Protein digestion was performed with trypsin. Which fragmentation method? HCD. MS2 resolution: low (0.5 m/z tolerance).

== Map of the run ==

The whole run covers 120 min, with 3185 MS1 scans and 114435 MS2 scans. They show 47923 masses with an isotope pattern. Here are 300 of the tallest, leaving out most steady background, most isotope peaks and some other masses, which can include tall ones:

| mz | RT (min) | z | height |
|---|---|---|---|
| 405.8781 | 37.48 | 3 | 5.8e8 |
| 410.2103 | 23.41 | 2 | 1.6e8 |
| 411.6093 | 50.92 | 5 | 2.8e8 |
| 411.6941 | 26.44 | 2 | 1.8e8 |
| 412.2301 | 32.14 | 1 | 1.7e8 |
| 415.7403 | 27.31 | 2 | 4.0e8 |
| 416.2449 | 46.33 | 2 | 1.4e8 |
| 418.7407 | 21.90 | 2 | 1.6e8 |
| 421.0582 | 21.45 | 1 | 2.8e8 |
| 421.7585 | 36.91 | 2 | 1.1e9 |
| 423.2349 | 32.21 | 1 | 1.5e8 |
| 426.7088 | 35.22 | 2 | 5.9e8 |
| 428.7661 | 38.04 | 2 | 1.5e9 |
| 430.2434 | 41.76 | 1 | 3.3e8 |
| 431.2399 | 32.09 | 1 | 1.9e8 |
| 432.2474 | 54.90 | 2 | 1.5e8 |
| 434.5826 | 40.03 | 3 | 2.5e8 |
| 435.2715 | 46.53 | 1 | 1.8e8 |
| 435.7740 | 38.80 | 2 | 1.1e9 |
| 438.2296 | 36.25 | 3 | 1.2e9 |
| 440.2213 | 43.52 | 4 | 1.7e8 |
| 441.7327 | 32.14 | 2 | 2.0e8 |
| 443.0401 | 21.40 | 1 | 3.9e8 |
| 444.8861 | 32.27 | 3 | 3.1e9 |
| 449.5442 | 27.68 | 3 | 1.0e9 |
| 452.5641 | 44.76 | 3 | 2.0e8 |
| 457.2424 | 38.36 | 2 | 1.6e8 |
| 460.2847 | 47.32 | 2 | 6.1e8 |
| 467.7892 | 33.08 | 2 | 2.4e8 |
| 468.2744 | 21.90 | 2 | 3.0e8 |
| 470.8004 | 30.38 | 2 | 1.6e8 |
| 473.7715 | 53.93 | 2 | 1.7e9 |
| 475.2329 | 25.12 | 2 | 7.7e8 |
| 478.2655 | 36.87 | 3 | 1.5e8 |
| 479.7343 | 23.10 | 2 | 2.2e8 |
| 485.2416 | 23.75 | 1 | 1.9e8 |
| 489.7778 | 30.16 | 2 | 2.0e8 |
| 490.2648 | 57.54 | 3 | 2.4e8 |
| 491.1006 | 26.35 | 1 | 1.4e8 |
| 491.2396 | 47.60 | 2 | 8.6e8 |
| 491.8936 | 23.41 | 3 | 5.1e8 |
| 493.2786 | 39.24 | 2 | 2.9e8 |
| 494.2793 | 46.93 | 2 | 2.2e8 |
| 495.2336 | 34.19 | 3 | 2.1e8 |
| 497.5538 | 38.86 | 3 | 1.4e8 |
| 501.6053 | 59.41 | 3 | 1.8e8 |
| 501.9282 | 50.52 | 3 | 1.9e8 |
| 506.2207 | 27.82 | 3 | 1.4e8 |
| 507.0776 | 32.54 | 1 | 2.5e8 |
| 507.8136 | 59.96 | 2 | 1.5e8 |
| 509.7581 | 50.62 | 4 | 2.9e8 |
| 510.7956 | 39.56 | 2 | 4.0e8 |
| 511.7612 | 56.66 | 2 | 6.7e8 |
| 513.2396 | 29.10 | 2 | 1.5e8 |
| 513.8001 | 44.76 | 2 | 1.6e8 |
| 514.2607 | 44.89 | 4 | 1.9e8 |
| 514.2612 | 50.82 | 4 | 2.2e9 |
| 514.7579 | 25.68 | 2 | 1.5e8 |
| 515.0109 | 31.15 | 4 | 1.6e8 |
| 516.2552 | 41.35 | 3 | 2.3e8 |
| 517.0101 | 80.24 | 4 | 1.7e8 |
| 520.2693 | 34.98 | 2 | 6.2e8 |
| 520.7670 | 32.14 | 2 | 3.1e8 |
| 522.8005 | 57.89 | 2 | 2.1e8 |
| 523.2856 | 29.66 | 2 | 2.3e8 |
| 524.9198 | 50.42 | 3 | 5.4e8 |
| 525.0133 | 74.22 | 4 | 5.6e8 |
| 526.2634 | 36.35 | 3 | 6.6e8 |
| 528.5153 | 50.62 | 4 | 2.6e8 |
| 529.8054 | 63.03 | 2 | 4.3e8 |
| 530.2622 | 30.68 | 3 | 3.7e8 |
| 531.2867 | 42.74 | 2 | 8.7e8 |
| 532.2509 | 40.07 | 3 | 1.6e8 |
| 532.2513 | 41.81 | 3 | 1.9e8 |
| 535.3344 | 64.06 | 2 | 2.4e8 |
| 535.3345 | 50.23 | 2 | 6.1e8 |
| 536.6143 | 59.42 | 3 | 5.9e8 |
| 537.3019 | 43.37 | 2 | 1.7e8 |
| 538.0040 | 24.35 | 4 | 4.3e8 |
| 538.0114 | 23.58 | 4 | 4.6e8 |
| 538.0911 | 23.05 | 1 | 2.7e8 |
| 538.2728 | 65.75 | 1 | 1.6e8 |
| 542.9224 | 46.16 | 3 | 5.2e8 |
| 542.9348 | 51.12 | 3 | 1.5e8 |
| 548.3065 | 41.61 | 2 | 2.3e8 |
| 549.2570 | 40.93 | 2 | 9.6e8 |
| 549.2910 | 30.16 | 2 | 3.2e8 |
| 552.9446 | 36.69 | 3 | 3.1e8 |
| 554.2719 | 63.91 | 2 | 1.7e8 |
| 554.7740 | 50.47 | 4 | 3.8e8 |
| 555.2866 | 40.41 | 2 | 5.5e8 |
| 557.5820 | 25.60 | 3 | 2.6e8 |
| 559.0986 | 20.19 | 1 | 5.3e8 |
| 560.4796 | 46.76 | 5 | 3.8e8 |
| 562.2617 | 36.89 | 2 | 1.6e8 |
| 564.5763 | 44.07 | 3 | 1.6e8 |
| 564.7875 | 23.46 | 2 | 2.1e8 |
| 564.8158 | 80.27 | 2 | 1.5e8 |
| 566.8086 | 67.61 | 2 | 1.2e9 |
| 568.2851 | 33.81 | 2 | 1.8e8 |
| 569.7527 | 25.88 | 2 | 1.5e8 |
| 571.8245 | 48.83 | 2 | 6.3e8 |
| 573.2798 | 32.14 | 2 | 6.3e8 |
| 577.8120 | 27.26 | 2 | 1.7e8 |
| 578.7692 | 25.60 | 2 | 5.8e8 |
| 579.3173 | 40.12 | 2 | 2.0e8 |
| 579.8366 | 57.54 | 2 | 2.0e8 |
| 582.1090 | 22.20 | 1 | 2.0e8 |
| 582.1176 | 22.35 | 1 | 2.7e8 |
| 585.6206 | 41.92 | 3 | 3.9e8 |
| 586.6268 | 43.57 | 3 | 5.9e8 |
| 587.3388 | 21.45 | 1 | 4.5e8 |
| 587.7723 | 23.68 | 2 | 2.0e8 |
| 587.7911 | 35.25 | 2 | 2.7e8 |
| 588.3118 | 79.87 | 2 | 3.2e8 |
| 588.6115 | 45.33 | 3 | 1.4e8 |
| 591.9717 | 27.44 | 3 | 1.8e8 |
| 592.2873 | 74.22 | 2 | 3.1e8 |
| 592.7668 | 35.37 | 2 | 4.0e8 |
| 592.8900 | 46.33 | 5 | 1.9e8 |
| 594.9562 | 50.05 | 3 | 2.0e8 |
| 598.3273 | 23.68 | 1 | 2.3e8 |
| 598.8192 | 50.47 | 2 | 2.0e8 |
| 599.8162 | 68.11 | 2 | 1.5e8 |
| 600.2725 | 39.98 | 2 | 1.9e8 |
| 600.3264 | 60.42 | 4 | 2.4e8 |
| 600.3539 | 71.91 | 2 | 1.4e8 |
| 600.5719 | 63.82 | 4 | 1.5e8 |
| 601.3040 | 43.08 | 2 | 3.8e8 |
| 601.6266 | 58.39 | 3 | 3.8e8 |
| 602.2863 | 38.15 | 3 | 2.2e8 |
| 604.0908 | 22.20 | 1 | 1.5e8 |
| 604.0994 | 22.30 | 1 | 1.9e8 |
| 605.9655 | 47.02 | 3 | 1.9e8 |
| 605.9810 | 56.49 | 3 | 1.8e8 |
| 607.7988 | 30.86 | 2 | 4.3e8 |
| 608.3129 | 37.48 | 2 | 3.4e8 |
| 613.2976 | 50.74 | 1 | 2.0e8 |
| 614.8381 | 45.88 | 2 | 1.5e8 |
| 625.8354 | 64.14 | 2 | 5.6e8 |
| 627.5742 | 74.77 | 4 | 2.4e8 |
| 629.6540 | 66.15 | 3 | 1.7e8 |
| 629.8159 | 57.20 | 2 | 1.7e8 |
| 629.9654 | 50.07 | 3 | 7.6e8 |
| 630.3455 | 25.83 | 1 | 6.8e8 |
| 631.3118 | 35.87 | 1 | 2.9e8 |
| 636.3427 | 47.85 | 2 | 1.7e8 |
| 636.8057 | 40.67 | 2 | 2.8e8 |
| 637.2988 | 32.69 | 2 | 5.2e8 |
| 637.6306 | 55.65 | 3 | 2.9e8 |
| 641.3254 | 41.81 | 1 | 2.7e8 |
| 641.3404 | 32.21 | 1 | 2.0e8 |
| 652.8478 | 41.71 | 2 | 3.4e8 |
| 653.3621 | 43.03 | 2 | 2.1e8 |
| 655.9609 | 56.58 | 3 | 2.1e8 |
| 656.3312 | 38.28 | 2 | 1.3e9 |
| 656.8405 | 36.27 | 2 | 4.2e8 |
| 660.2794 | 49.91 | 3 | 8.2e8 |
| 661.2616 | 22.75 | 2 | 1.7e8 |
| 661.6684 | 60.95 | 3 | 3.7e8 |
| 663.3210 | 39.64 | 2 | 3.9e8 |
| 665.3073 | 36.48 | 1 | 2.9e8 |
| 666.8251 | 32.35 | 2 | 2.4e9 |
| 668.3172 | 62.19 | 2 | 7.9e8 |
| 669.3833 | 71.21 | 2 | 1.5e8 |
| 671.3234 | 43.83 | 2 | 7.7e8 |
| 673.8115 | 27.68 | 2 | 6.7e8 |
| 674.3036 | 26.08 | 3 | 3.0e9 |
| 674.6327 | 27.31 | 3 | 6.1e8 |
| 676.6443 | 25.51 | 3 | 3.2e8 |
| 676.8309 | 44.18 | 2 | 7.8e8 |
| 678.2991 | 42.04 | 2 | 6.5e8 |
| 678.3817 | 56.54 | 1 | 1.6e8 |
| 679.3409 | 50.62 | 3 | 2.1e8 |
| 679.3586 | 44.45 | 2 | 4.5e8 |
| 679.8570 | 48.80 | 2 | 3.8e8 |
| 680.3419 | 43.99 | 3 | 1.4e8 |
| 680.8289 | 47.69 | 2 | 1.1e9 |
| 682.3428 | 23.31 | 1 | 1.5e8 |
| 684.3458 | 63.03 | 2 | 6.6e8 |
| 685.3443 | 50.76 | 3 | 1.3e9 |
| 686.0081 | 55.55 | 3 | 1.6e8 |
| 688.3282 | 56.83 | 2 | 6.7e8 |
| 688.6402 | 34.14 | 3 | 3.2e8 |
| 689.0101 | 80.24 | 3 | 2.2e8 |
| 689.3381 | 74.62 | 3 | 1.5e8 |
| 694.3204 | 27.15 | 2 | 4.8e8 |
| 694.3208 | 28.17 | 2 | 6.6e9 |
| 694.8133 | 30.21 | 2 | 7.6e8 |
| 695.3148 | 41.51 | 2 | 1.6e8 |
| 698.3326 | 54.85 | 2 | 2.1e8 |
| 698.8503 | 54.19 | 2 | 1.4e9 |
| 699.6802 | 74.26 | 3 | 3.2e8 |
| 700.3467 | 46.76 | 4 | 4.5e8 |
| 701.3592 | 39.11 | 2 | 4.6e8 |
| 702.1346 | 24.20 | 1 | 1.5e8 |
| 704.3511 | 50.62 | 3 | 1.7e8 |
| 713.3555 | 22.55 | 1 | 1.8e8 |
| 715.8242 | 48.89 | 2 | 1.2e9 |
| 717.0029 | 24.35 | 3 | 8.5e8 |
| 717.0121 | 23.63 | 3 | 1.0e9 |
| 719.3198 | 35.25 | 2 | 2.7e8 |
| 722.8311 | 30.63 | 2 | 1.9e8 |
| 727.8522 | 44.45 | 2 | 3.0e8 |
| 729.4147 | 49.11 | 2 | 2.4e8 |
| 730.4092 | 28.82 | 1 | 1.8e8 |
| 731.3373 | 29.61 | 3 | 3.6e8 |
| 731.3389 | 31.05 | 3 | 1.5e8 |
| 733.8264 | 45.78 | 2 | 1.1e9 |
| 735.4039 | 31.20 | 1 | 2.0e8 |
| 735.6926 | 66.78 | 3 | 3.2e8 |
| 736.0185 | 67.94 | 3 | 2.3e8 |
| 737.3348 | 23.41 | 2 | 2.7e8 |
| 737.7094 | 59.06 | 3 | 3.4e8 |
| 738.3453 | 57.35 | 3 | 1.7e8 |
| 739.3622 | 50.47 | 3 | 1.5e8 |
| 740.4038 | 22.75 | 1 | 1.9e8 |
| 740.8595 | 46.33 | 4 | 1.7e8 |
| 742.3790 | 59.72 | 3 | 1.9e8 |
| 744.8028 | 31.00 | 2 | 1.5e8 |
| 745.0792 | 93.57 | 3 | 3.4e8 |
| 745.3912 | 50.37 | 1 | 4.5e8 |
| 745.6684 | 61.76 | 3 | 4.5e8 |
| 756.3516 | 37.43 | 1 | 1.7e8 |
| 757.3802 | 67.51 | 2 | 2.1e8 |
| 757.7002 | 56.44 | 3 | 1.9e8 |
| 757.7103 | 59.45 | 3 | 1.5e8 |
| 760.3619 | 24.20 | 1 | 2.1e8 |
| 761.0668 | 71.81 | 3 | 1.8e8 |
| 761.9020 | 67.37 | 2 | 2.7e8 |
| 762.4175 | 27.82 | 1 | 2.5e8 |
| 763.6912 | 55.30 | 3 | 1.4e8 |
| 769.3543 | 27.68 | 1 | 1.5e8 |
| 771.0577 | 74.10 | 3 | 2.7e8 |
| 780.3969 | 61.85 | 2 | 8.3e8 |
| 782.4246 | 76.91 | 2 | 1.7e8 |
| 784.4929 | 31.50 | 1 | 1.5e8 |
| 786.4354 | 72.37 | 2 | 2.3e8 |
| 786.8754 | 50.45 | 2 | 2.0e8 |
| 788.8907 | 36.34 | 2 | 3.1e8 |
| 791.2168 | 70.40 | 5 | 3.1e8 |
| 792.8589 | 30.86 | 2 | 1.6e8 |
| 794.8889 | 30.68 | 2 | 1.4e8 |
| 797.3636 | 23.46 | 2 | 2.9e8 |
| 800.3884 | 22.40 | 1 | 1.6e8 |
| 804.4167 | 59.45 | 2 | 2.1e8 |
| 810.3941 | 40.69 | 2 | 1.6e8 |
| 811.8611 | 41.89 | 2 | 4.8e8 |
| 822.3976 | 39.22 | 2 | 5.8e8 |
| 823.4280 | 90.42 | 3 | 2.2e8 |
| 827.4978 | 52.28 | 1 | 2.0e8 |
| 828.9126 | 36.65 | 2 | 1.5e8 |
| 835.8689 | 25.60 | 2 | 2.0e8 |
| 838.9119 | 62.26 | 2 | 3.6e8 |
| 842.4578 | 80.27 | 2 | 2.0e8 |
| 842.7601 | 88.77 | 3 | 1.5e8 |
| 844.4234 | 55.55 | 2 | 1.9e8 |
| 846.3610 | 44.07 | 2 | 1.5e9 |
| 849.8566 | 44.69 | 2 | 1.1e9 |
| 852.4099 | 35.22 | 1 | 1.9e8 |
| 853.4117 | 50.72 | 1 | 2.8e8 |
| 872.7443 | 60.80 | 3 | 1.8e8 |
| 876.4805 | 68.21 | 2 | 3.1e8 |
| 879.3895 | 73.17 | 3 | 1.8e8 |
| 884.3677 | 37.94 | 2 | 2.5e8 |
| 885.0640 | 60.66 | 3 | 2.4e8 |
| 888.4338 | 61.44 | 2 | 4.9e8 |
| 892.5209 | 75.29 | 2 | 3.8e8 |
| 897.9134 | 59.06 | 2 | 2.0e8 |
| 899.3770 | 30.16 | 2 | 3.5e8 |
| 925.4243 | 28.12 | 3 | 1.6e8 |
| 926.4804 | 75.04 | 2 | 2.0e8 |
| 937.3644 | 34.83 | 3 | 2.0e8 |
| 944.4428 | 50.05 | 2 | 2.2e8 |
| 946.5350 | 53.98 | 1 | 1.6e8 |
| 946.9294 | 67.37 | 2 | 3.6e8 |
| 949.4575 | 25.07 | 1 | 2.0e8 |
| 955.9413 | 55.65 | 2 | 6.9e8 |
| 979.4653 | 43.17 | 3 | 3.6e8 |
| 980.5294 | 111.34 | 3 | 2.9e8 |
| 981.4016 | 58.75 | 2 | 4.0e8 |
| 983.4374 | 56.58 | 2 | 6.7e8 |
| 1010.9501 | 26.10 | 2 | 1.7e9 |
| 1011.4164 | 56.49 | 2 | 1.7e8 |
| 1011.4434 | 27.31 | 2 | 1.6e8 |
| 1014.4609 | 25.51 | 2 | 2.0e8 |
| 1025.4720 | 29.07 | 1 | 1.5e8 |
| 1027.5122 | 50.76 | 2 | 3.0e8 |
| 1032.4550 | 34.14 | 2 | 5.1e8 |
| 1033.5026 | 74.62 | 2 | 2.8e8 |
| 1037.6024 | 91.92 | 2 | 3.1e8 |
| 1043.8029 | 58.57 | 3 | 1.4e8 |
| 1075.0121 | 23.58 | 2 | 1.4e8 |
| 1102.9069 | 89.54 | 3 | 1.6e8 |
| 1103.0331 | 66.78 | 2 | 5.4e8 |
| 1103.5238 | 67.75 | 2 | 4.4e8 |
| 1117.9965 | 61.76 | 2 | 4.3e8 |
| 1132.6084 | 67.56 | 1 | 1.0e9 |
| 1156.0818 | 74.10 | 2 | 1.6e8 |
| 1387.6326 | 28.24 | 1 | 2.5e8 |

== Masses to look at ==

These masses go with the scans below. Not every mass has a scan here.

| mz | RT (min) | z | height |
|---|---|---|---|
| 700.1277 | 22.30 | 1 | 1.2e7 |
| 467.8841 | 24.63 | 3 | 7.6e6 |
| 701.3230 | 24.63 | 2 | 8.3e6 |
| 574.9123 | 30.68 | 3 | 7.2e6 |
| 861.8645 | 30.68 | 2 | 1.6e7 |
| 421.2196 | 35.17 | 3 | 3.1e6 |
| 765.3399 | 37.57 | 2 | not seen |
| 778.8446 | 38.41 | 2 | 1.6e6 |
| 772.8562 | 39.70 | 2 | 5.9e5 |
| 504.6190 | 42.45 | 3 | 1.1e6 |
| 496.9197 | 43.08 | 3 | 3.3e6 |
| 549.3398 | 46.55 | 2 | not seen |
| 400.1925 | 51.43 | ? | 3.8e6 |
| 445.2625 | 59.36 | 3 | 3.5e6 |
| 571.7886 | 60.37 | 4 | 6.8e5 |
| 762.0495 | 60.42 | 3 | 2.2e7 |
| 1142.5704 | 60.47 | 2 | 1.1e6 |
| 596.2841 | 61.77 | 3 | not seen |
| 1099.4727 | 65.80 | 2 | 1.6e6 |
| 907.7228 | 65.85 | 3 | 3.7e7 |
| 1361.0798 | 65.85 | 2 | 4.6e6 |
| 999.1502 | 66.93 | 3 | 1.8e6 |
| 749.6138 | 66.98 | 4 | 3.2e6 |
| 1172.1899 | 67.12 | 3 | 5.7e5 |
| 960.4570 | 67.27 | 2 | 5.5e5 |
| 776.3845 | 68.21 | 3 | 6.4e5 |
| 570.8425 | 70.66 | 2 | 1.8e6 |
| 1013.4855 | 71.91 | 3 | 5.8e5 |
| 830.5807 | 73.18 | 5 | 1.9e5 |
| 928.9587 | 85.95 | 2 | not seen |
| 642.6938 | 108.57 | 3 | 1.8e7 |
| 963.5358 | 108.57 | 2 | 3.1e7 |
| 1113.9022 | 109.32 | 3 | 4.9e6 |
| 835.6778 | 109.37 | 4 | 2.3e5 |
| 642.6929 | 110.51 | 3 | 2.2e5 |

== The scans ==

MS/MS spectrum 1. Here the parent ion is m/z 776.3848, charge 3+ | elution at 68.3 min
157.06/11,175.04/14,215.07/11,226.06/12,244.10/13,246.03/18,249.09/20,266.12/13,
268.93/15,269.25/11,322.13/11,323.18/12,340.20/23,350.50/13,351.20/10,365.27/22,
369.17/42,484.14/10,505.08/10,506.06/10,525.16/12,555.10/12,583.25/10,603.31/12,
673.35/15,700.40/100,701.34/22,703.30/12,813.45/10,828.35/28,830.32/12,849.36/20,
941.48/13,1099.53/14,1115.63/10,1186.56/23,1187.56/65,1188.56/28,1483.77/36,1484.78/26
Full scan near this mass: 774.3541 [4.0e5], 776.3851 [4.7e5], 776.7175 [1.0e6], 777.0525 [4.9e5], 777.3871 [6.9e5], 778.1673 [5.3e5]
Possible identities:
- [Carbamyl]-AGPAAC[Carbamidomethyl]LC[Carbamidomethyl]PSLSSALQPPHPPR (0.75)
Interpreted peaks:
y1-H2O: 157.06
y1: 175.04
b3: 268.93
b4-H2O: 322.13
b4: 340.20
y3-H2O: 351.20
y3: 369.17
y5: 603.31
y6: 700.40
y6 isotope: 701.34
y15-H2O++: 813.45
y7: 828.35
y8: 941.48
y10: 1099.53
y11: 1186.56
y14: 1483.77
y14 isotope: 1484.78

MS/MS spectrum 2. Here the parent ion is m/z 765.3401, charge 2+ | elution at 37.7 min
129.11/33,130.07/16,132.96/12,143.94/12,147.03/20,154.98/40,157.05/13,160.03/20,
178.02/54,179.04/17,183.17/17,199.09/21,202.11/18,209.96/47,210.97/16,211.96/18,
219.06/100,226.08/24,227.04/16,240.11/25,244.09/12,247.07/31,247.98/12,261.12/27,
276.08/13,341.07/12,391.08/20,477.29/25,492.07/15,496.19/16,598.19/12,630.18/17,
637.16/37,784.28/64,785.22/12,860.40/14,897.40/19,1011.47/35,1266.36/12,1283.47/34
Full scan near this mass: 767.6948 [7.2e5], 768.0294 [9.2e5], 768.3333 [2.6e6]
Possible identities:
- M[Oxidation]VGSQNIFC[Carbamidomethyl]SENK (0.99)
Interpreted peaks:
y1-H2O: 129.11
y1: 147.03
a2: 219.06
y2-NH3: 244.09
b2: 247.07
y2: 261.12
a3: 276.08
b4: 391.08
y4: 477.29
y5: 637.16
y6: 784.28
y6 isotope: 785.22
y7: 897.40
y8: 1011.47
y11: 1283.47

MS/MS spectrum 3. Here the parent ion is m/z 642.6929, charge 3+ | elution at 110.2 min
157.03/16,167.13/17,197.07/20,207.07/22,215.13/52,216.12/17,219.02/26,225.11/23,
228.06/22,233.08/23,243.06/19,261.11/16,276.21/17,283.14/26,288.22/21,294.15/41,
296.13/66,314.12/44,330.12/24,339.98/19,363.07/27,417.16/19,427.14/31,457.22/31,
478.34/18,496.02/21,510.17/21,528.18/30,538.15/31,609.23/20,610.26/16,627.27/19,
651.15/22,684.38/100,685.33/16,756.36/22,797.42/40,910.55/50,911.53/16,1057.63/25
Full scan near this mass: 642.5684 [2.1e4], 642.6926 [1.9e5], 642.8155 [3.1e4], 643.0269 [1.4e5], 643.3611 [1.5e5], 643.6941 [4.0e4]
Possible identities:
- ELPSEISIFLLGVAYFK (0.99)
Interpreted peaks:
a2: 215.13
b2-H2O: 225.11
b2: 243.06
y2-H2O: 276.21
y2: 294.15
y5++: 314.12
b4: 427.14
y3: 457.22
y4-H2O: 510.17
y4: 528.18
b5-H2O: 538.15
y5-H2O: 609.23
y5: 627.27
y6: 684.38
y6 isotope: 685.33
b7: 756.36
y7: 797.42
y8: 910.55
y8 isotope: 911.53
y9: 1057.63

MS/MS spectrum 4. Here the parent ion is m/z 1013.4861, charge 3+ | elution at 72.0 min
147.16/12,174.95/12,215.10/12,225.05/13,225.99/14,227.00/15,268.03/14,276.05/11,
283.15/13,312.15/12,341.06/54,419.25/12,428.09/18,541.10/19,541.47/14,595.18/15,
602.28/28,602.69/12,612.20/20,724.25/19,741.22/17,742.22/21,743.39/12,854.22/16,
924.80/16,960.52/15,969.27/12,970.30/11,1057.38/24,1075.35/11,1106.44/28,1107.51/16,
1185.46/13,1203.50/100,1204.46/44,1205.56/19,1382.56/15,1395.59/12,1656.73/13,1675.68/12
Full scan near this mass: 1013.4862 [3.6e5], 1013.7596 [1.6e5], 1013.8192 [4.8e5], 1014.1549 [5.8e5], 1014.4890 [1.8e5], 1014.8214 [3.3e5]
Possible identities:
- [Carbamyl]-SHC[Carbamidomethyl]IAEIDKDAVPENLPPLTADFAEDK (0.35)
Interpreted peaks:
y1: 147.16
b2: 268.03
b3: 428.09
b4: 541.10
b5-NH3: 595.18
y11++: 602.28
b5: 612.20
y6: 724.25
b6: 741.22
b7: 854.22
b8: 969.27
y10: 1106.44
y10 isotope: 1107.51
y11-H2O: 1185.46
y11: 1203.50
y11 isotope: 1204.46
b12: 1382.56
y15: 1656.73

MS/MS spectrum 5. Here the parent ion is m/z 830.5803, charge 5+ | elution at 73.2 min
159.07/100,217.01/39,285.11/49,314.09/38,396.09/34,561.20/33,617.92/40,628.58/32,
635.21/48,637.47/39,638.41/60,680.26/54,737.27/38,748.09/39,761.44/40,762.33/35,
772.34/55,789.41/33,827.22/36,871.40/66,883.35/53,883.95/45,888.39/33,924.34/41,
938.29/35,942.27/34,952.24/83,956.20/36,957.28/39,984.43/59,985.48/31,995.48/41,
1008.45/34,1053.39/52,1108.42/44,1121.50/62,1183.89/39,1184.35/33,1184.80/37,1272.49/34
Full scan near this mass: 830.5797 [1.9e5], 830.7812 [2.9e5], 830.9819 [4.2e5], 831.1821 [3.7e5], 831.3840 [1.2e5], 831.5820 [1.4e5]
Possible identities:
- QFHFHWGSTDDC[Carbamidomethyl]GSEHLVDGAPFSAELHLVHWNSTK (0.90)
Interpreted peaks:
immonium W: 159.07
y9++: 561.20
y10++: 617.92
y5: 635.21
b5-NH3 or b11++: 680.26
y13++: 761.44
y6: 772.34
precursor-H2O^5: 827.22
y7: 871.40
b6: 883.35
y8: 984.43
y8 isotope: 985.48
y9: 1121.50
b33+++: 1272.49

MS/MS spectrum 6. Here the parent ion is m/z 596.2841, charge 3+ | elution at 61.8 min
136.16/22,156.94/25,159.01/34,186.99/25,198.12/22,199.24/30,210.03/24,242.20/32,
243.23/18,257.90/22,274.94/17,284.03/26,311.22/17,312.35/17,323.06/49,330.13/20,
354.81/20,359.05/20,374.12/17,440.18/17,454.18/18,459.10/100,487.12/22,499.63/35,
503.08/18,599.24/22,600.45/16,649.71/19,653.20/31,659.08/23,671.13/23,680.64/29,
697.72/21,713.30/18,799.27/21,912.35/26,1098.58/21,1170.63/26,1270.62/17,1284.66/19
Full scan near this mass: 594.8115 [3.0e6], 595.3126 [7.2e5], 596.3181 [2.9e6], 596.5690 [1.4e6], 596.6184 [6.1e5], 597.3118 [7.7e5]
Possible identities:
- RGGDAGMPGIE[Carbamidomethyl]ENDLAK (0.15)
- RGGDAGMPGIEEND[Carbamidomethyl]LAK (0.10)
- RGGDAGMPGIEENDLAK[Carbamidomethyl] (0.05)
Too few site-determining ions to place the modification firmly.
Interpreted peaks, assuming the first:
b3++: 136.16
b6++: 257.90
b7++: 323.06
b5-NH3: 440.18
b13++ or y6-H2O: 671.13
b9: 799.27
b10: 912.35
b11: 1098.58

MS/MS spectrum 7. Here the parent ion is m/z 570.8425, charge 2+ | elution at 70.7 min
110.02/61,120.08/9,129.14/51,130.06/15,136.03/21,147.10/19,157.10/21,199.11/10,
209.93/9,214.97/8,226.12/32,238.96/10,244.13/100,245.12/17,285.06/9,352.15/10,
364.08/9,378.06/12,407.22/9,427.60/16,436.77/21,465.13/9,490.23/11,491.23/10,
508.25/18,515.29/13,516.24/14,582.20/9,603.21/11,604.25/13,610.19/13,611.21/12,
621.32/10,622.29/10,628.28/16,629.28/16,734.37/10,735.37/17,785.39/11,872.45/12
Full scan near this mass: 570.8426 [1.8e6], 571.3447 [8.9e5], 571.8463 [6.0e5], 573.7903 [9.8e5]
Possible identities:
- [Carbamyl]-LIHTLYLPK (0.90)
Interpreted peaks:
immonium H: 110.02
a1: 129.14
immonium Y: 136.03
y1: 147.10
b1: 157.10
y2-H2O: 226.12
y2: 244.13
b3: 407.22
b4-H2O: 490.23
b4: 508.25
b5-H2O: 603.21
b5: 621.32
y6: 734.37

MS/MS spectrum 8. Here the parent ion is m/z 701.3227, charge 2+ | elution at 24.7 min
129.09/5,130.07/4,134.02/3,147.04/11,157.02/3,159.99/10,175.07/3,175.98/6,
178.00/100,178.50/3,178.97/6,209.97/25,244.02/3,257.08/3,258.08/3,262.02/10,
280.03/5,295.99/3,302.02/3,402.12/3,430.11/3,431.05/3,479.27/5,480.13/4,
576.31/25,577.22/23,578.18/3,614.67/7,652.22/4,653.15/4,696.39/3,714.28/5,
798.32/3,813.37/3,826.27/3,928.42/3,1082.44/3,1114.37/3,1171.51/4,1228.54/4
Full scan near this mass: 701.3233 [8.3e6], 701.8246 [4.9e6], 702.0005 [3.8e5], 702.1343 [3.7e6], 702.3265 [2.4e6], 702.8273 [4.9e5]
Possible identities:
- SSGGGEDVHPGFQK (0.90)
Interpreted peaks:
y1-H2O: 129.09
y1 or a2: 147.04
b2-H2O: 157.02
b2: 175.07
y2-H2O: 257.08
y2-NH3: 258.08
y4: 479.27
y5: 576.31
y6-NH3: 696.39
a9: 798.32
b9: 826.27

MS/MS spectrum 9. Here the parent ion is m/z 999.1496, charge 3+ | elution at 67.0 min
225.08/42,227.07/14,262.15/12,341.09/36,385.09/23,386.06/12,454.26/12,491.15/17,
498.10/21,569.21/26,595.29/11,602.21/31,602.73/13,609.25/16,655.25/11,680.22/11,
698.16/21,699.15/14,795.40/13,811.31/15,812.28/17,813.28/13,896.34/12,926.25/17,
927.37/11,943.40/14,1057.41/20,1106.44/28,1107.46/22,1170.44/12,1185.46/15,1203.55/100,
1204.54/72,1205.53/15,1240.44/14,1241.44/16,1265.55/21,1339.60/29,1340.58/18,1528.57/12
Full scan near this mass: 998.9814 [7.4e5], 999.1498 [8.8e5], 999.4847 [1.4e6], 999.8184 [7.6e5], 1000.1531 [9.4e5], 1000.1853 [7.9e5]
Possible identities:
- SHC[Carbamidomethyl]IAEIDKDAVPENLPPLTADFAEDK (0.99)
Interpreted peaks:
b2: 225.08
y2: 262.15
b3: 385.09
b4: 498.10
b5: 569.21
y11++: 602.21
y5: 609.25
b6-H2O: 680.22
b6: 698.16
y7: 795.40
b7: 811.31
y8: 896.34
b8: 926.25
b8 isotope: 927.37
y10: 1106.44
y10 isotope: 1107.46
y11: 1203.55
y11 isotope: 1204.54
b11: 1240.44
b12: 1339.60
b12 isotope: 1340.58

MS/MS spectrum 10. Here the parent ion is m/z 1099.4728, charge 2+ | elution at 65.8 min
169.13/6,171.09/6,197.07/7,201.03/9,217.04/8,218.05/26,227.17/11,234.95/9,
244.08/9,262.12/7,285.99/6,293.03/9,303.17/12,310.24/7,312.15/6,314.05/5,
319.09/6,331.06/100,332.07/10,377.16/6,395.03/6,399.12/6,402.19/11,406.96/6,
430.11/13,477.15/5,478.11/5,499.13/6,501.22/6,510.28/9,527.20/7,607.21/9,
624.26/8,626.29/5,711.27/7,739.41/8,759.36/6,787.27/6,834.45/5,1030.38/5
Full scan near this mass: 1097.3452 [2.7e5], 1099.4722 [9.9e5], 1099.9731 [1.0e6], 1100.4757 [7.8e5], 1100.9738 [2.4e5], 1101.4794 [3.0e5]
Possible identities:
- C[Carbamidomethyl]GLVPVLAENYENEGTGC[Carbamidomethyl]TD (0.90)
Interpreted peaks:
b2-NH3: 201.03
y2-H2O: 217.04
b2: 218.05
y2: 234.95
a3: 303.17
b3: 331.06
y3-H2O: 377.16
y3: 395.03
a4: 402.19
b4: 430.11
a5: 499.13
b5-NH3: 510.28
b5: 527.20
b6: 626.29
a7: 711.27
b7: 739.41

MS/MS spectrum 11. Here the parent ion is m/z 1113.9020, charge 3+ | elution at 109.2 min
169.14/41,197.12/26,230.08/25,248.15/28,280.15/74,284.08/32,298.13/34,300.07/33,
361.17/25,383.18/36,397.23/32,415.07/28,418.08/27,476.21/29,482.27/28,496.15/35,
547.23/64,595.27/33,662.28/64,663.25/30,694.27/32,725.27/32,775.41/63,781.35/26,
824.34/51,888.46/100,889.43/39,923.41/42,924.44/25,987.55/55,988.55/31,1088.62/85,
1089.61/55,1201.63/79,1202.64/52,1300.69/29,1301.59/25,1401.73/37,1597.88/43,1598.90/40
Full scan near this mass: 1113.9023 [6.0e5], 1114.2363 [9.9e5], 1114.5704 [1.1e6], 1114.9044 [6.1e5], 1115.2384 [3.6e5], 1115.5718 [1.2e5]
Possible identities:
- AASPDPGEVVSSVC[Carbamidomethyl]AADEPVTVLTVILDADLTK (0.99)
Interpreted peaks:
b3: 230.08
y2: 248.15
y3: 361.17
y4: 476.21
y5: 547.23
y6: 662.28
y6 isotope: 663.25
b8: 725.27
y7: 775.41
b9: 824.34
y8: 888.46
y8 isotope: 889.43
b10: 923.41
b10 isotope: 924.44
y9: 987.55
y9 isotope: 988.55
y10: 1088.62
y10 isotope: 1089.61
y11: 1201.63
y11 isotope: 1202.64
y12: 1300.69
y12 isotope: 1301.59
y13: 1401.73
y15: 1597.88
y15 isotope: 1598.90

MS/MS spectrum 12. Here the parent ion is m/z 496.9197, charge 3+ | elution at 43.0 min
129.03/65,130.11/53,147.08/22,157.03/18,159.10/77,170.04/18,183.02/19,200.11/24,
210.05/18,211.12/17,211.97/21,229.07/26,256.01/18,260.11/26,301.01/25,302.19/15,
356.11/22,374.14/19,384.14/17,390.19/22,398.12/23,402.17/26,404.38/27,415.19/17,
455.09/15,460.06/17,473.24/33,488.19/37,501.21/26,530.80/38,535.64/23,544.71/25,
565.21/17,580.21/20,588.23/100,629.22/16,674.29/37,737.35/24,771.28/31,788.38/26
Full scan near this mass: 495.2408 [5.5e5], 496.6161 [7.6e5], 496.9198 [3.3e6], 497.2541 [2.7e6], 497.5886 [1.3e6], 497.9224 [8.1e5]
Possible identities:
- KASDADLNWNNLK (0.99)
Interpreted peaks:
y1-H2O: 129.03
y1: 147.08
immonium W: 159.10
b2: 200.11
y2: 260.11
y3 or a4: 374.14
b4-H2O: 384.14
b4: 402.17
b5: 473.24
y4: 488.19
b9++: 501.21
y9++: 544.71
b6: 588.23
y5: 674.29
y6: 788.38

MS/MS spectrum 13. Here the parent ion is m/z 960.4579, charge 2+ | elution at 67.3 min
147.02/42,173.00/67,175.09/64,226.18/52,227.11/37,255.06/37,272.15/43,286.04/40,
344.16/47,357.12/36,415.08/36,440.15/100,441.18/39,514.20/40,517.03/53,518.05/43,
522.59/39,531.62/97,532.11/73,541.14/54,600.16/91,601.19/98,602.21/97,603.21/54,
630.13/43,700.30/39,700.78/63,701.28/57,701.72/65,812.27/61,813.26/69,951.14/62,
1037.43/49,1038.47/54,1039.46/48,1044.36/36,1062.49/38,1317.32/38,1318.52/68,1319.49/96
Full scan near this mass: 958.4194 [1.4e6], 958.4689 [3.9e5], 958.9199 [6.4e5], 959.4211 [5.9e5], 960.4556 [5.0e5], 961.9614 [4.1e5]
Possible identities:
- [Carbamyl]-ELEIDDSASESVLDQVK (0.40)
Interpreted peaks:
y1: 147.02
b1: 173.00
b2: 286.04
b3: 415.08
y6: 701.28
precursor-H2O++: 951.14
b12: 1318.52

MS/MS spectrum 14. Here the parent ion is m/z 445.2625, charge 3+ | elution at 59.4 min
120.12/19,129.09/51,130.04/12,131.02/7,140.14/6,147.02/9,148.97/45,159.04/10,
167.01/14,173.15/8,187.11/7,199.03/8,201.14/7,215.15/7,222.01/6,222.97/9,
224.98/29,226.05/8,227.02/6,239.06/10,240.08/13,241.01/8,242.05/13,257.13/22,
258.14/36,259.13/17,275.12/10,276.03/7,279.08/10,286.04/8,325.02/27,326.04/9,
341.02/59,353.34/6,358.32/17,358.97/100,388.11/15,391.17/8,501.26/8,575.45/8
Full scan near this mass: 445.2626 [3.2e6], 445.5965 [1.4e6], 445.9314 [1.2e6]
Possible identities:
- LKFSVEEIIQK (0.99)
Interpreted peaks:
immonium F: 120.12
y1-H2O: 129.09
y1: 147.02
b2: 242.05
y2-H2O: 257.13
y2: 275.12
b5-H2O++: 279.08
y3: 388.11
y4: 501.26

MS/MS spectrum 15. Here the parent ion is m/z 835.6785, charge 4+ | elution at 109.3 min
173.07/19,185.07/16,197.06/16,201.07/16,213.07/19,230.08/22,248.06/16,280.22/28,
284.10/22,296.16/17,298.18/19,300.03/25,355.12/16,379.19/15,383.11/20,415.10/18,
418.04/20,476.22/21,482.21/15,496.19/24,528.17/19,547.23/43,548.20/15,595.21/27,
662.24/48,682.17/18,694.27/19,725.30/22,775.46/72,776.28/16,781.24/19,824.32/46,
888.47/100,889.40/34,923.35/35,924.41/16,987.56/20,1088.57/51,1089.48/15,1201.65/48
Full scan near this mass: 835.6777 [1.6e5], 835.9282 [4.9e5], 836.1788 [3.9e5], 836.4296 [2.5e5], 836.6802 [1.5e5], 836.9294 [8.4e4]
The same neutral mass as scan 11, at another charge and at about the same time. Recurring here: scan 11's y4, y5, y6, y7, y8, y9, y10 and y11.
Possible identities:
- AASPDPGEVVSSVC[Carbamidomethyl]AADEPVTVLTVILDADLTK (0.90)
Interpreted peaks:
b3: 230.08
y2: 248.06
y4: 476.22
y5: 547.23
y5 isotope: 548.20
y6: 662.24
b8: 725.30
y7: 775.46
y7 isotope: 776.28
b9: 824.32
y8: 888.47
y8 isotope: 889.40
b10: 923.35
b10 isotope: 924.41
y9: 987.56
y10: 1088.57
y10 isotope: 1089.48
y11: 1201.65

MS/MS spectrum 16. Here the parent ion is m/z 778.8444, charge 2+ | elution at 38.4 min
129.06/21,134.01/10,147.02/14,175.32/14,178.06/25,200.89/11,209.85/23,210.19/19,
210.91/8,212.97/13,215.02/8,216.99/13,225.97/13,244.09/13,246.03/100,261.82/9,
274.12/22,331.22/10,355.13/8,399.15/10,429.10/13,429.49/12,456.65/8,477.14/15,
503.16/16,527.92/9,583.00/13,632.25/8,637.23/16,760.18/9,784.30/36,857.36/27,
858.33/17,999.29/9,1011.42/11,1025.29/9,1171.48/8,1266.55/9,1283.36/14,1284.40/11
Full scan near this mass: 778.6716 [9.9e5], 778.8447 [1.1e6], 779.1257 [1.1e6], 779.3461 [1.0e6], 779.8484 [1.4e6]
Against scan 2, the neutral mass is about 27.01 Da heavier. The peaks in common include scan 2's y4, y5, y6 and y8. Moved by the same mass: scan 2's b2 to 274.12.
Possible identities:
- [Carbamyl]-MVGSQNIFC[Carbamidomethyl]SENK (0.85)
Interpreted peaks:
y1-H2O: 129.06
a1 or y1: 147.02
y2-NH3: 244.09
a2: 246.03
b2: 274.12
b3: 331.22
y4: 477.14
a6: 632.25
y5: 637.23
y6: 784.30
y8: 1011.42
y11-NH3: 1266.55

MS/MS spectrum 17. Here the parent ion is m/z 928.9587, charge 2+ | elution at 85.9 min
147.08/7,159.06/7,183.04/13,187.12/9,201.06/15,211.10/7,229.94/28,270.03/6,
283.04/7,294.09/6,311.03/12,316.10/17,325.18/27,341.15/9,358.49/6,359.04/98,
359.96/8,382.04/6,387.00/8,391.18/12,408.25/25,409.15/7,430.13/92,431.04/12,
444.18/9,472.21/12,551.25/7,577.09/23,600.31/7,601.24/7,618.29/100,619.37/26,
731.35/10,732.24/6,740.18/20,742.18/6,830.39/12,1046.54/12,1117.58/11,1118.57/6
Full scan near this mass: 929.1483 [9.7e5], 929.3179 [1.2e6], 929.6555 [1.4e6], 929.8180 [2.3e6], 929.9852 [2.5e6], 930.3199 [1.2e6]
Possible identities:
- [Carbamyl]-DAEAFYASEVLPINFK (0.90)
Interpreted peaks:
y1: 147.08
b1: 159.06
b2: 229.94
y2: 294.09
b3-H2O: 341.15
b3: 359.04
b3 isotope: 359.96
y3-NH3: 391.18
y3: 408.25
y3 isotope: 409.15
b4: 430.13
b4 isotope: 431.04
b5: 577.09
y5-H2O: 600.31
y5-NH3: 601.24
y5: 618.29
y5 isotope: 619.37
y6: 731.35
y6 isotope: 732.24
b6: 740.18
y7: 830.39
y9: 1046.54
y10: 1117.58
y10 isotope: 1118.57

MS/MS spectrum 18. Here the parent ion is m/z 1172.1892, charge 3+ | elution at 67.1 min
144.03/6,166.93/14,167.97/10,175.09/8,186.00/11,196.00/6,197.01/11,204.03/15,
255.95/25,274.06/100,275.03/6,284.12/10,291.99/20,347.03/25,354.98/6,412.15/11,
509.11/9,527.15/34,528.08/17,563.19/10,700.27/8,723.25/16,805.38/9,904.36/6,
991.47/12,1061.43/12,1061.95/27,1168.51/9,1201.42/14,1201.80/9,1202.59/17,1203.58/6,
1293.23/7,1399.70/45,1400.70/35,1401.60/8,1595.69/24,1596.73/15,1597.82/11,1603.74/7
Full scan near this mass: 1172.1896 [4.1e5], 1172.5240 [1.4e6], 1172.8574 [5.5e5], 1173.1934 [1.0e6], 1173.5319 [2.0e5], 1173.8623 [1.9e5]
Possible identities: no reliable match

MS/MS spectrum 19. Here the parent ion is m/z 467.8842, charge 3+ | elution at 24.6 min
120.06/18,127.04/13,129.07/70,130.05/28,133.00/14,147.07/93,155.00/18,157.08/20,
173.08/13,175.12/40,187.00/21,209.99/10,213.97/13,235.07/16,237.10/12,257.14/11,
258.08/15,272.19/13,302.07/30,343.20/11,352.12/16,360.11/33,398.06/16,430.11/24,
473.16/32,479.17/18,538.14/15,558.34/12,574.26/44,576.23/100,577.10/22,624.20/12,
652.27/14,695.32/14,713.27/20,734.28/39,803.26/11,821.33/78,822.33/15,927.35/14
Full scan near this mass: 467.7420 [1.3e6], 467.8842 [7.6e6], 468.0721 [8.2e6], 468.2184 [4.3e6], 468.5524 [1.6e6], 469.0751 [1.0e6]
The same neutral mass as scan 8, in a different charge state and at about the same time. The peaks in common include that scan's b2, y4 and y5.
Possible identities:
- SSGGGEDVHPGFQK (0.90)
Interpreted peaks:
immonium F: 120.06
y1-H2O: 129.07
y1: 147.07
b2-H2O: 157.08
b2: 175.12
b3-H2O: 213.97
y2-H2O: 257.14
y2-NH3: 258.08
y4: 479.17
y5: 576.23
y5 isotope: 577.10
y6-H2O: 695.32
y6: 713.27
y8: 927.35

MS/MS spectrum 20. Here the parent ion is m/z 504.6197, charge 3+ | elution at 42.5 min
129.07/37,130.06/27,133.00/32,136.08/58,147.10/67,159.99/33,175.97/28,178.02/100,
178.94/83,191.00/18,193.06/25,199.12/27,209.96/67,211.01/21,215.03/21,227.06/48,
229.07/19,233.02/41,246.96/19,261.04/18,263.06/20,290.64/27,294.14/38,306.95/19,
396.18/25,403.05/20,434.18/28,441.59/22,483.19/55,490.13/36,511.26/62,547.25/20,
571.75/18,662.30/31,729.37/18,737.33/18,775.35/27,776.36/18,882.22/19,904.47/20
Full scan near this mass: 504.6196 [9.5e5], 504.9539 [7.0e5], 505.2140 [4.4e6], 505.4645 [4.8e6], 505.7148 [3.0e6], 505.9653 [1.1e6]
Possible identities:
- RKPEPELDLSSIK (0.99)
Interpreted peaks:
a1 or y1-H2O: 129.07
y1: 147.10
y4: 434.18
b8++: 483.19
b4: 511.26
y5: 547.25
y6: 662.30
b6: 737.33
y7: 775.35
y8: 904.47

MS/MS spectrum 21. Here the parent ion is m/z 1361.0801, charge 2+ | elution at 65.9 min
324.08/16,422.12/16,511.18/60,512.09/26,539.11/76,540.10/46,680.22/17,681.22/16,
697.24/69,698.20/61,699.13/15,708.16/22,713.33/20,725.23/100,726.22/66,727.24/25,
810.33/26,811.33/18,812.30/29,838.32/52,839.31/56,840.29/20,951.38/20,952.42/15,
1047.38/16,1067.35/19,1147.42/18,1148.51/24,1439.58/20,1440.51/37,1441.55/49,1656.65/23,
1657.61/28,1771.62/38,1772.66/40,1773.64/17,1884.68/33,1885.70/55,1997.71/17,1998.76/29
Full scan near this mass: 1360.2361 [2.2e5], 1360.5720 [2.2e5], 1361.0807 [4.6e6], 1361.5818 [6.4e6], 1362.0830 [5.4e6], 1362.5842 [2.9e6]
Possible identities:
- GNDDHWIIDTDYETYAVQYSC[Carbamidomethyl]R (0.90)
Interpreted peaks:
y3: 422.12
a5: 511.18
b5: 539.11
a6: 697.24
b6-NH3: 708.16
y5: 713.33
b6: 725.23
a7: 810.33
y6: 812.30
b7: 838.32
b8: 951.38
b8 isotope: 952.42
y9: 1147.42
y11: 1439.58
b14-H2O: 1657.61

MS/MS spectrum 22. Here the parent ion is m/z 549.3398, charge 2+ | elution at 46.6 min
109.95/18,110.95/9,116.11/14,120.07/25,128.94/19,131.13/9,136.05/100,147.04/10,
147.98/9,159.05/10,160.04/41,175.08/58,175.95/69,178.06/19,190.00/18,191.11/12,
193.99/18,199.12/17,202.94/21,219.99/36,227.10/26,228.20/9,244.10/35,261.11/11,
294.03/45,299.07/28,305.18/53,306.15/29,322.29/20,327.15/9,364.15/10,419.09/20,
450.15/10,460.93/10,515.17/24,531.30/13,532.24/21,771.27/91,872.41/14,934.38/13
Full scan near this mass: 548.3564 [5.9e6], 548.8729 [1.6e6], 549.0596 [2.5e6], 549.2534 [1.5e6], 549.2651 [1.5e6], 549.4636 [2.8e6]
Possible identities:
- LIHTLYLPK (0.45)
- YYKKVAVVK (0.15)
The fragments do not clearly separate these candidates.
Interpreted peaks, assuming the first:
immonium H: 109.95
immonium Y: 136.05
y1: 147.04
a2: 199.12
b2: 227.10
y2: 244.10
b3: 364.15

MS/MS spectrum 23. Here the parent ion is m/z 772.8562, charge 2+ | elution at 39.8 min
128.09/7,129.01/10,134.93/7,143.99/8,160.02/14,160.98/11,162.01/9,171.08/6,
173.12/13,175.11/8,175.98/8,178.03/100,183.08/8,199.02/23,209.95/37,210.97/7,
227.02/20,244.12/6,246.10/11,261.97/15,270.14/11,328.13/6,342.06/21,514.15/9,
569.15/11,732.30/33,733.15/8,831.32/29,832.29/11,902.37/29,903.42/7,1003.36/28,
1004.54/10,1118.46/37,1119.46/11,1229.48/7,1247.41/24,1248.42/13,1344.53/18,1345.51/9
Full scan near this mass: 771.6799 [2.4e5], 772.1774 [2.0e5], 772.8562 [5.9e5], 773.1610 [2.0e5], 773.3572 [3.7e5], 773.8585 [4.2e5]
Possible identities:
- VTPEDTAVYYC[Carbamidomethyl]AR (0.99)
Interpreted peaks:
a2: 173.12
y1: 175.11
b2-H2O: 183.08
y2: 246.10
a3: 270.14
a5: 514.15
y4: 569.15
y5: 732.30
y5 isotope: 733.15
y6: 831.32
y6 isotope: 832.29
y7: 902.37
y7 isotope: 903.42
y8: 1003.36
y8 isotope: 1004.54
y9: 1118.46
y9 isotope: 1119.46
y10-H2O: 1229.48
y10: 1247.41
y10 isotope: 1248.42
y11: 1344.53
y11 isotope: 1345.51

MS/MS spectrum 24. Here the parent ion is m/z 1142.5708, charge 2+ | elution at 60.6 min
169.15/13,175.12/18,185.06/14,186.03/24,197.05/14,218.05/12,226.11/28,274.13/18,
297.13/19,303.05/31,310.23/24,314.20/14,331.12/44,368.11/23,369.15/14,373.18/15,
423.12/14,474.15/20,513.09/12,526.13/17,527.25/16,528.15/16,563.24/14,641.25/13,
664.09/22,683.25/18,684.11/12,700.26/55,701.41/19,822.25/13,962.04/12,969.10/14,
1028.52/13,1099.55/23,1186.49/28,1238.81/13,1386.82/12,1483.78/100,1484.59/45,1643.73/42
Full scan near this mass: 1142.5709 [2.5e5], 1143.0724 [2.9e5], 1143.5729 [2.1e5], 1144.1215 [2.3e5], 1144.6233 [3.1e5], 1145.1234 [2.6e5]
Possible identities:
- AGPAAC[Carbamidomethyl]LC[Carbamidomethyl]PSLSSALQPPHPPR (0.99)
Interpreted peaks:
y1: 175.12
b3: 226.11
b4: 297.13
b5: 368.11
y3: 369.15
b6: 528.15
b7: 641.25
y6-NH3: 683.25
y6: 700.26
y6 isotope: 701.41
y15++: 822.25
y10: 1099.55
y11: 1186.49
y13: 1386.82
y14: 1483.78
y14 isotope: 1484.59
y15: 1643.73

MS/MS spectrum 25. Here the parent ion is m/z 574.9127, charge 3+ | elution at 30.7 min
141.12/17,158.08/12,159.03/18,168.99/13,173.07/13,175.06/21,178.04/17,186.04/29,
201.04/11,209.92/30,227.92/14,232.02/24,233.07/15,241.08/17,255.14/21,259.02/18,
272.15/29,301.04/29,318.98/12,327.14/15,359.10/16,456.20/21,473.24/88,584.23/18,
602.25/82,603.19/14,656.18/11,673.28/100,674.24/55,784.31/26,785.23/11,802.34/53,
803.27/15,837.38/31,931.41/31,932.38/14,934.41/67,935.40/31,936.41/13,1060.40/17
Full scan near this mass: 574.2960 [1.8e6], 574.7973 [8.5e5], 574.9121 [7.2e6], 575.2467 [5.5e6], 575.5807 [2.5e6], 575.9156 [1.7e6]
Possible identities:
- GTC[Carbamidomethyl]VSSAEEEAENSPR (0.99)
Interpreted peaks:
b2-H2O: 141.12
y1-NH3: 158.08
b2: 159.03
y1: 175.06
y2-NH3: 255.14
y2: 272.15
b3-H2O: 301.04
b3: 318.98
y3: 359.10
y4-NH3: 456.20
y4: 473.24
y5-H2O: 584.23
y5: 602.25
y5 isotope: 603.19
y6-NH3: 656.18
y6: 673.28
y6 isotope: 674.24
y7-H2O: 784.31
y7-H2O isotope: 785.23
y7: 802.34
y7 isotope: 803.27
y8: 931.41
y8 isotope: 932.38
y9: 1060.40

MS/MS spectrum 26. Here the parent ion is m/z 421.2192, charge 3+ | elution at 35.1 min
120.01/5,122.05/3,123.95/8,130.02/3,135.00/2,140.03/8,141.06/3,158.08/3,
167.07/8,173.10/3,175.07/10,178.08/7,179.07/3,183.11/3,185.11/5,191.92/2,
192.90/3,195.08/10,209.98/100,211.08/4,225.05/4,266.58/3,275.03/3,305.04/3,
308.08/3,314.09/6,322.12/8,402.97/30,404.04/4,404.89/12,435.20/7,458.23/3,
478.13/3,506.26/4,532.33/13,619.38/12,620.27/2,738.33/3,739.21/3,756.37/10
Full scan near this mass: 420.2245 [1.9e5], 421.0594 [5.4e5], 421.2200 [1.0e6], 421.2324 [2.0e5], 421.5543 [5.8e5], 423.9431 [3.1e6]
Possible identities:
- [Gln->pyro-Glu]-QTVGHHSPLFR (0.99)
Interpreted peaks:
immonium F: 120.01
y1-NH3: 158.08
y1: 175.07
b2-H2O: 195.08
y4++: 266.58
y2: 322.12
y3: 435.20
b5: 506.26
y4: 532.33
y5: 619.38
y5 isotope: 620.27
y6-H2O: 738.33
y6: 756.37

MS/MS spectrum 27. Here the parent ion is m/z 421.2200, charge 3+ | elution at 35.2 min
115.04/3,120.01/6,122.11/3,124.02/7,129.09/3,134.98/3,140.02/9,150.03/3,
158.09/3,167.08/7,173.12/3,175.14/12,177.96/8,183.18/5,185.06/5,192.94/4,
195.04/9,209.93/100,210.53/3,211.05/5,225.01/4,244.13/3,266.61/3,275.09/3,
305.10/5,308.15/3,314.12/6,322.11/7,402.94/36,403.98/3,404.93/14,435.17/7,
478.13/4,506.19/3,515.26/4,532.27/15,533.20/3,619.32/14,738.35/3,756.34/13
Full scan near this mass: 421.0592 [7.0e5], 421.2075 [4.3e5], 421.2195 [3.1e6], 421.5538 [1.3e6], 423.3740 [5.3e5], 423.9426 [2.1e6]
Same precursor as scan 26 and at about the same time. The peaks in common include scan 26's b5, y1, y3, y4, y4++, y5 and y6.
Possible identities:
- [Gln->pyro-Glu]-QTVGHHSPLFR (0.99)
Interpreted peaks:
immonium F: 120.01
y1: 175.14
b2-H2O: 195.04
y4++: 266.61
y2-NH3: 305.10
y3: 435.17
b5: 506.19
y4-NH3: 515.26
y4: 532.27
y4 isotope: 533.20
y5: 619.32
y6-H2O: 738.35
y6: 756.34

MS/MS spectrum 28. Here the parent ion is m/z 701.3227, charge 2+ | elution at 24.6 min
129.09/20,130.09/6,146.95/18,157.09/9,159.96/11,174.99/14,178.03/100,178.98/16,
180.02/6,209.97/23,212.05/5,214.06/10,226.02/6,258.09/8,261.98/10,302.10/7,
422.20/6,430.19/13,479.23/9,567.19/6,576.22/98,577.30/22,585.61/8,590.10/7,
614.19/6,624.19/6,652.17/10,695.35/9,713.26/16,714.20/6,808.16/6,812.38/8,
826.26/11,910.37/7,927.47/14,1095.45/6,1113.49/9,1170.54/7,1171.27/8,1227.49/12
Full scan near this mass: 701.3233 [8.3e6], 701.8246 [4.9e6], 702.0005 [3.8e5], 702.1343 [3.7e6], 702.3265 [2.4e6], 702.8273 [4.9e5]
Same precursor as scan 8 and at about the same time. The peaks in common include that scan's b2, b9, y4 and y5.
Possible identities:
- SSGGGEDVHPGFQK (0.99)
Interpreted peaks:
y1-H2O: 129.09
y1 or a2: 146.95
b2-H2O: 157.09
b2: 174.99
b3-H2O: 214.06
y2-NH3: 258.09
y3: 422.20
y4: 479.23
y5: 576.22
y5 isotope: 577.30
y11++: 585.61
b7: 590.10
y12++: 614.19
y6-H2O: 695.35
y6: 713.26
y6 isotope: 714.20
b9-H2O: 808.16
y7: 812.38
b9: 826.26
y8-NH3: 910.37
y8: 927.47
y10-H2O: 1095.45
y10: 1113.49
y11: 1170.54
y12: 1227.49

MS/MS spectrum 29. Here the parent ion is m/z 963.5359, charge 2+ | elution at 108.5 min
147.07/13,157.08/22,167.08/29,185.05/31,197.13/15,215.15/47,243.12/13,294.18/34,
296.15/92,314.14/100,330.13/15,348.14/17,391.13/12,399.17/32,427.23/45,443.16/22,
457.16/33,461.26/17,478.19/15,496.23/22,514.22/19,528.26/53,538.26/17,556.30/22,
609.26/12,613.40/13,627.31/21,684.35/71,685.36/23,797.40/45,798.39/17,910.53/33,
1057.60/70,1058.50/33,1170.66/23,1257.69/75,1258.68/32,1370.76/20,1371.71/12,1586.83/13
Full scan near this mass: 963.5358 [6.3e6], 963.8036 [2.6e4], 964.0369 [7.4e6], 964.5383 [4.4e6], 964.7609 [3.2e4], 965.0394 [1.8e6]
The same neutral mass as scan 3, in a different charge state, but 2 min earlier. Shared peaks include scan 3's y2, y3, y4, y5, y6, y7, y8 and y9.
Possible identities:
- ELPSEISIFLLGVAYFK (0.99)
Interpreted peaks:
y1: 147.07
a2: 215.15
b2: 243.12
y2: 294.18
a4: 399.17
b4: 427.23
y3: 457.16
y4: 528.26
b5-H2O: 538.26
b5: 556.30
y5-H2O: 609.26
y5: 627.31
y6: 684.35
y6 isotope: 685.36
y7: 797.40
y7 isotope: 798.39
y8: 910.53
y9: 1057.60
y9 isotope: 1058.50
y10: 1170.66
y11: 1257.69
y11 isotope: 1258.68
y12: 1370.76
y12 isotope: 1371.71
y14: 1586.83

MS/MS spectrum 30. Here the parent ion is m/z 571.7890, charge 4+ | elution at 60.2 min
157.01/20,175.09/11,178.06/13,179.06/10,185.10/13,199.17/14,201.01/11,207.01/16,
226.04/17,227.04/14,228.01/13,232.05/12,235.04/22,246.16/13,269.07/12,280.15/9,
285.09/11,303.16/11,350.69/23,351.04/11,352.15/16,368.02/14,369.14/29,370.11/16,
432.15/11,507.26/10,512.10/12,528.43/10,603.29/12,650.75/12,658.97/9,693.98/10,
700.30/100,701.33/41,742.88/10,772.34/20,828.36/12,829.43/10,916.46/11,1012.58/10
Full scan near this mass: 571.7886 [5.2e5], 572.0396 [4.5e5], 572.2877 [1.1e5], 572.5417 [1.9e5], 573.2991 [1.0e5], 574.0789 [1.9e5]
The same neutral mass as scan 24, at another charge and at about the same time. Shared peaks include scan 24's b3, b5, y1, y3 and y6.
Possible identities:
- AGPAAC[Carbamidomethyl]LC[Carbamidomethyl]PSLSSALQPPHPPR (0.99)
Interpreted peaks:
y1-H2O: 157.01
y1: 175.09
b3: 226.04
a4: 269.07
y6++: 350.69
y3-NH3: 352.15
b5: 368.02
y3: 369.14
y5: 603.29
y12++: 650.75
y13++: 693.98
y6: 700.30
y6 isotope: 701.33
y14++: 742.88
y7: 828.36
y9: 1012.58

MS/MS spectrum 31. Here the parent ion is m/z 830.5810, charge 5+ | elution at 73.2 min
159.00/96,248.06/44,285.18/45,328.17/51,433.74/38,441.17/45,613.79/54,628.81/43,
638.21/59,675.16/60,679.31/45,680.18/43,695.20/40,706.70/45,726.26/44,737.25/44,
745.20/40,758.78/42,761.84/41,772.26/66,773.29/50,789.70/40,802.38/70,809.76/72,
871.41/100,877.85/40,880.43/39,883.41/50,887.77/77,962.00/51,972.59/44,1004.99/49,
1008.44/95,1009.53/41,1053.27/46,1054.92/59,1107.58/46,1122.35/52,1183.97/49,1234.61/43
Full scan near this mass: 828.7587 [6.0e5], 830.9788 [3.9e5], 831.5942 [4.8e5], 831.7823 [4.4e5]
Same precursor as scan 5 and at about the same time. The peaks in common include scan 5's b6, y6 and y7.
Possible identities:
- QFHFHWGSTDDC[Carbamidomethyl]GSEHLVDGAPFSAELHLVHWNSTK (0.90)
Interpreted peaks:
immonium W: 159.00
y2: 248.06
y6: 772.26
y7: 871.41
y24+++: 877.85
b6: 883.41
b26+++: 972.59
y18++: 1004.99
y19++: 1054.92
y10: 1234.61

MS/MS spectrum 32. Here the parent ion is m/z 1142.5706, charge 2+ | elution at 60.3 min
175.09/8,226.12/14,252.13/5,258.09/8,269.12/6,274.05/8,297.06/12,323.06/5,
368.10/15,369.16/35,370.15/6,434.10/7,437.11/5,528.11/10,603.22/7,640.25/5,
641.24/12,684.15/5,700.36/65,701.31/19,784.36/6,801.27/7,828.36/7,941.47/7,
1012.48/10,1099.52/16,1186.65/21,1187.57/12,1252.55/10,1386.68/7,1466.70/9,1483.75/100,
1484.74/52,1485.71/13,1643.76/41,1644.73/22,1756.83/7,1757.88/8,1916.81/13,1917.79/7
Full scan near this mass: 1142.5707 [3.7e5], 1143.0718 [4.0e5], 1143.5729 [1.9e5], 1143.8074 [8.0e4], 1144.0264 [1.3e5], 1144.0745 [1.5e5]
The same neutral mass as scan 30, at another charge and at about the same time. Recurring here: that scan's b3, b5, y1, y3, y5, y6, y7 and y9.
Possible identities:
- AGPAAC[Carbamidomethyl]LC[Carbamidomethyl]PSLSSALQPPHPPR (0.99)
Interpreted peaks:
y1: 175.09
b3: 226.12
a4: 269.12
b4: 297.06
b5: 368.10
y3: 369.16
y3 isotope: 370.15
b6: 528.11
y5: 603.22
b7: 641.24
y6: 700.36
y6 isotope: 701.31
b8: 801.27
y7: 828.36
y8: 941.47
y9: 1012.48
y10: 1099.52
y11: 1186.65
y11 isotope: 1187.57
y13: 1386.68
y14-NH3: 1466.70
y14: 1483.75
y14 isotope: 1484.74
y15: 1643.76
y15 isotope: 1644.73
y16: 1756.83
y16 isotope: 1757.88
y17: 1916.81
y17 isotope: 1917.79

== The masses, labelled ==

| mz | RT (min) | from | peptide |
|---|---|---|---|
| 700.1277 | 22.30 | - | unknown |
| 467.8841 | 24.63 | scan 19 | SSGGGEDVHPGFQK |
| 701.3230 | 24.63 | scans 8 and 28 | SSGGGEDVHPGFQK |
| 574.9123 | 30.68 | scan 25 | GTC[Carbamidomethyl]VSSAEEEAENSPR |
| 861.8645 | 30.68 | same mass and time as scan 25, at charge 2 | GTC[Carbamidomethyl]VSSAEEEAENSPR |
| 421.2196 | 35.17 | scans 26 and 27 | [Gln->pyro-Glu]-QTVGHHSPLFR |
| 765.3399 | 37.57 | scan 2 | M[Oxidation]VGSQNIFC[Carbamidomethyl]SENK |
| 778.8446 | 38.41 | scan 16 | [Carbamyl]-MVGSQNIFC[Carbamidomethyl]SENK |
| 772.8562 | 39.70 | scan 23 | VTPEDTAVYYC[Carbamidomethyl]AR |
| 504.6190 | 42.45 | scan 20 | RKPEPELDLSSIK |
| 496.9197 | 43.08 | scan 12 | KASDADLNWNNLK |
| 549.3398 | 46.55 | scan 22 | LIHTLYLPK (only a guess) |
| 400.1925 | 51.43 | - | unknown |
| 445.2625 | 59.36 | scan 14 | LKFSVEEIIQK |
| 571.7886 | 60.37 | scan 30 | AGPAAC[Carbamidomethyl]LC[Carbamidomethyl]PSLSSALQPPHPPR |
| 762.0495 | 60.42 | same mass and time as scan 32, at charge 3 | AGPAAC[Carbamidomethyl]LC[Carbamidomethyl]PSLSSALQPPHPPR |
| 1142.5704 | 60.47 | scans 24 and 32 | AGPAAC[Carbamidomethyl]LC[Carbamidomethyl]PSLSSALQPPHPPR |
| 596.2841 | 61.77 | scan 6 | RGGDAGMPGIE[Carbamidomethyl]ENDLAK (only a guess) |
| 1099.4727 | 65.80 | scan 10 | C[Carbamidomethyl]GLVPVLAENYENEGTGC[Carbamidomethyl]TD |
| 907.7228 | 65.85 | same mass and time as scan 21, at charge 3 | GNDDHWIIDTDYETYAVQYSC[Carbamidomethyl]R |
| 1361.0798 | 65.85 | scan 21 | GNDDHWIIDTDYETYAVQYSC[Carbamidomethyl]R |
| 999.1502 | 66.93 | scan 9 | SHC[Carbamidomethyl]IAEIDKDAVPENLPPLTADFAEDK |
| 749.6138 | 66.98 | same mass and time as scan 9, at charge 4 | SHC[Carbamidomethyl]IAEIDKDAVPENLPPLTADFAEDK |
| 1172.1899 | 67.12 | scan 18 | unknown |
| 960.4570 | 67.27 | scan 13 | [Carbamyl]-ELEIDDSASESVLDQVK (only a guess) |
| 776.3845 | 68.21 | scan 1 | [Carbamyl]-AGPAAC[Carbamidomethyl]LC[Carbamidomethyl]PSLSSALQPPHPPR (uncertain) |
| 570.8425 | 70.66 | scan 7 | [Carbamyl]-LIHTLYLPK |
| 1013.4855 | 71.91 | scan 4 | [Carbamyl]-SHC[Carbamidomethyl]IAEIDKDAVPENLPPLTADFAEDK (only a guess) |
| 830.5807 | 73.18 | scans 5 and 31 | QFHFHWGSTDDC[Carbamidomethyl]GSEHLVDGAPFSAELHLVHWNSTK |
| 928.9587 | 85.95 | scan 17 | [Carbamyl]-DAEAFYASEVLPINFK |
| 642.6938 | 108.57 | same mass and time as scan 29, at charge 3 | ELPSEISIFLLGVAYFK |
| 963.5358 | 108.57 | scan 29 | ELPSEISIFLLGVAYFK |
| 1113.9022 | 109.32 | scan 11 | AASPDPGEVVSSVC[Carbamidomethyl]AADEPVTVLTVILDADLTK |
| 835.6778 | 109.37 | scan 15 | AASPDPGEVVSSVC[Carbamidomethyl]AADEPVTVLTVILDADLTK |
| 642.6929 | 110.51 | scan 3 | ELPSEISIFLLGVAYFK |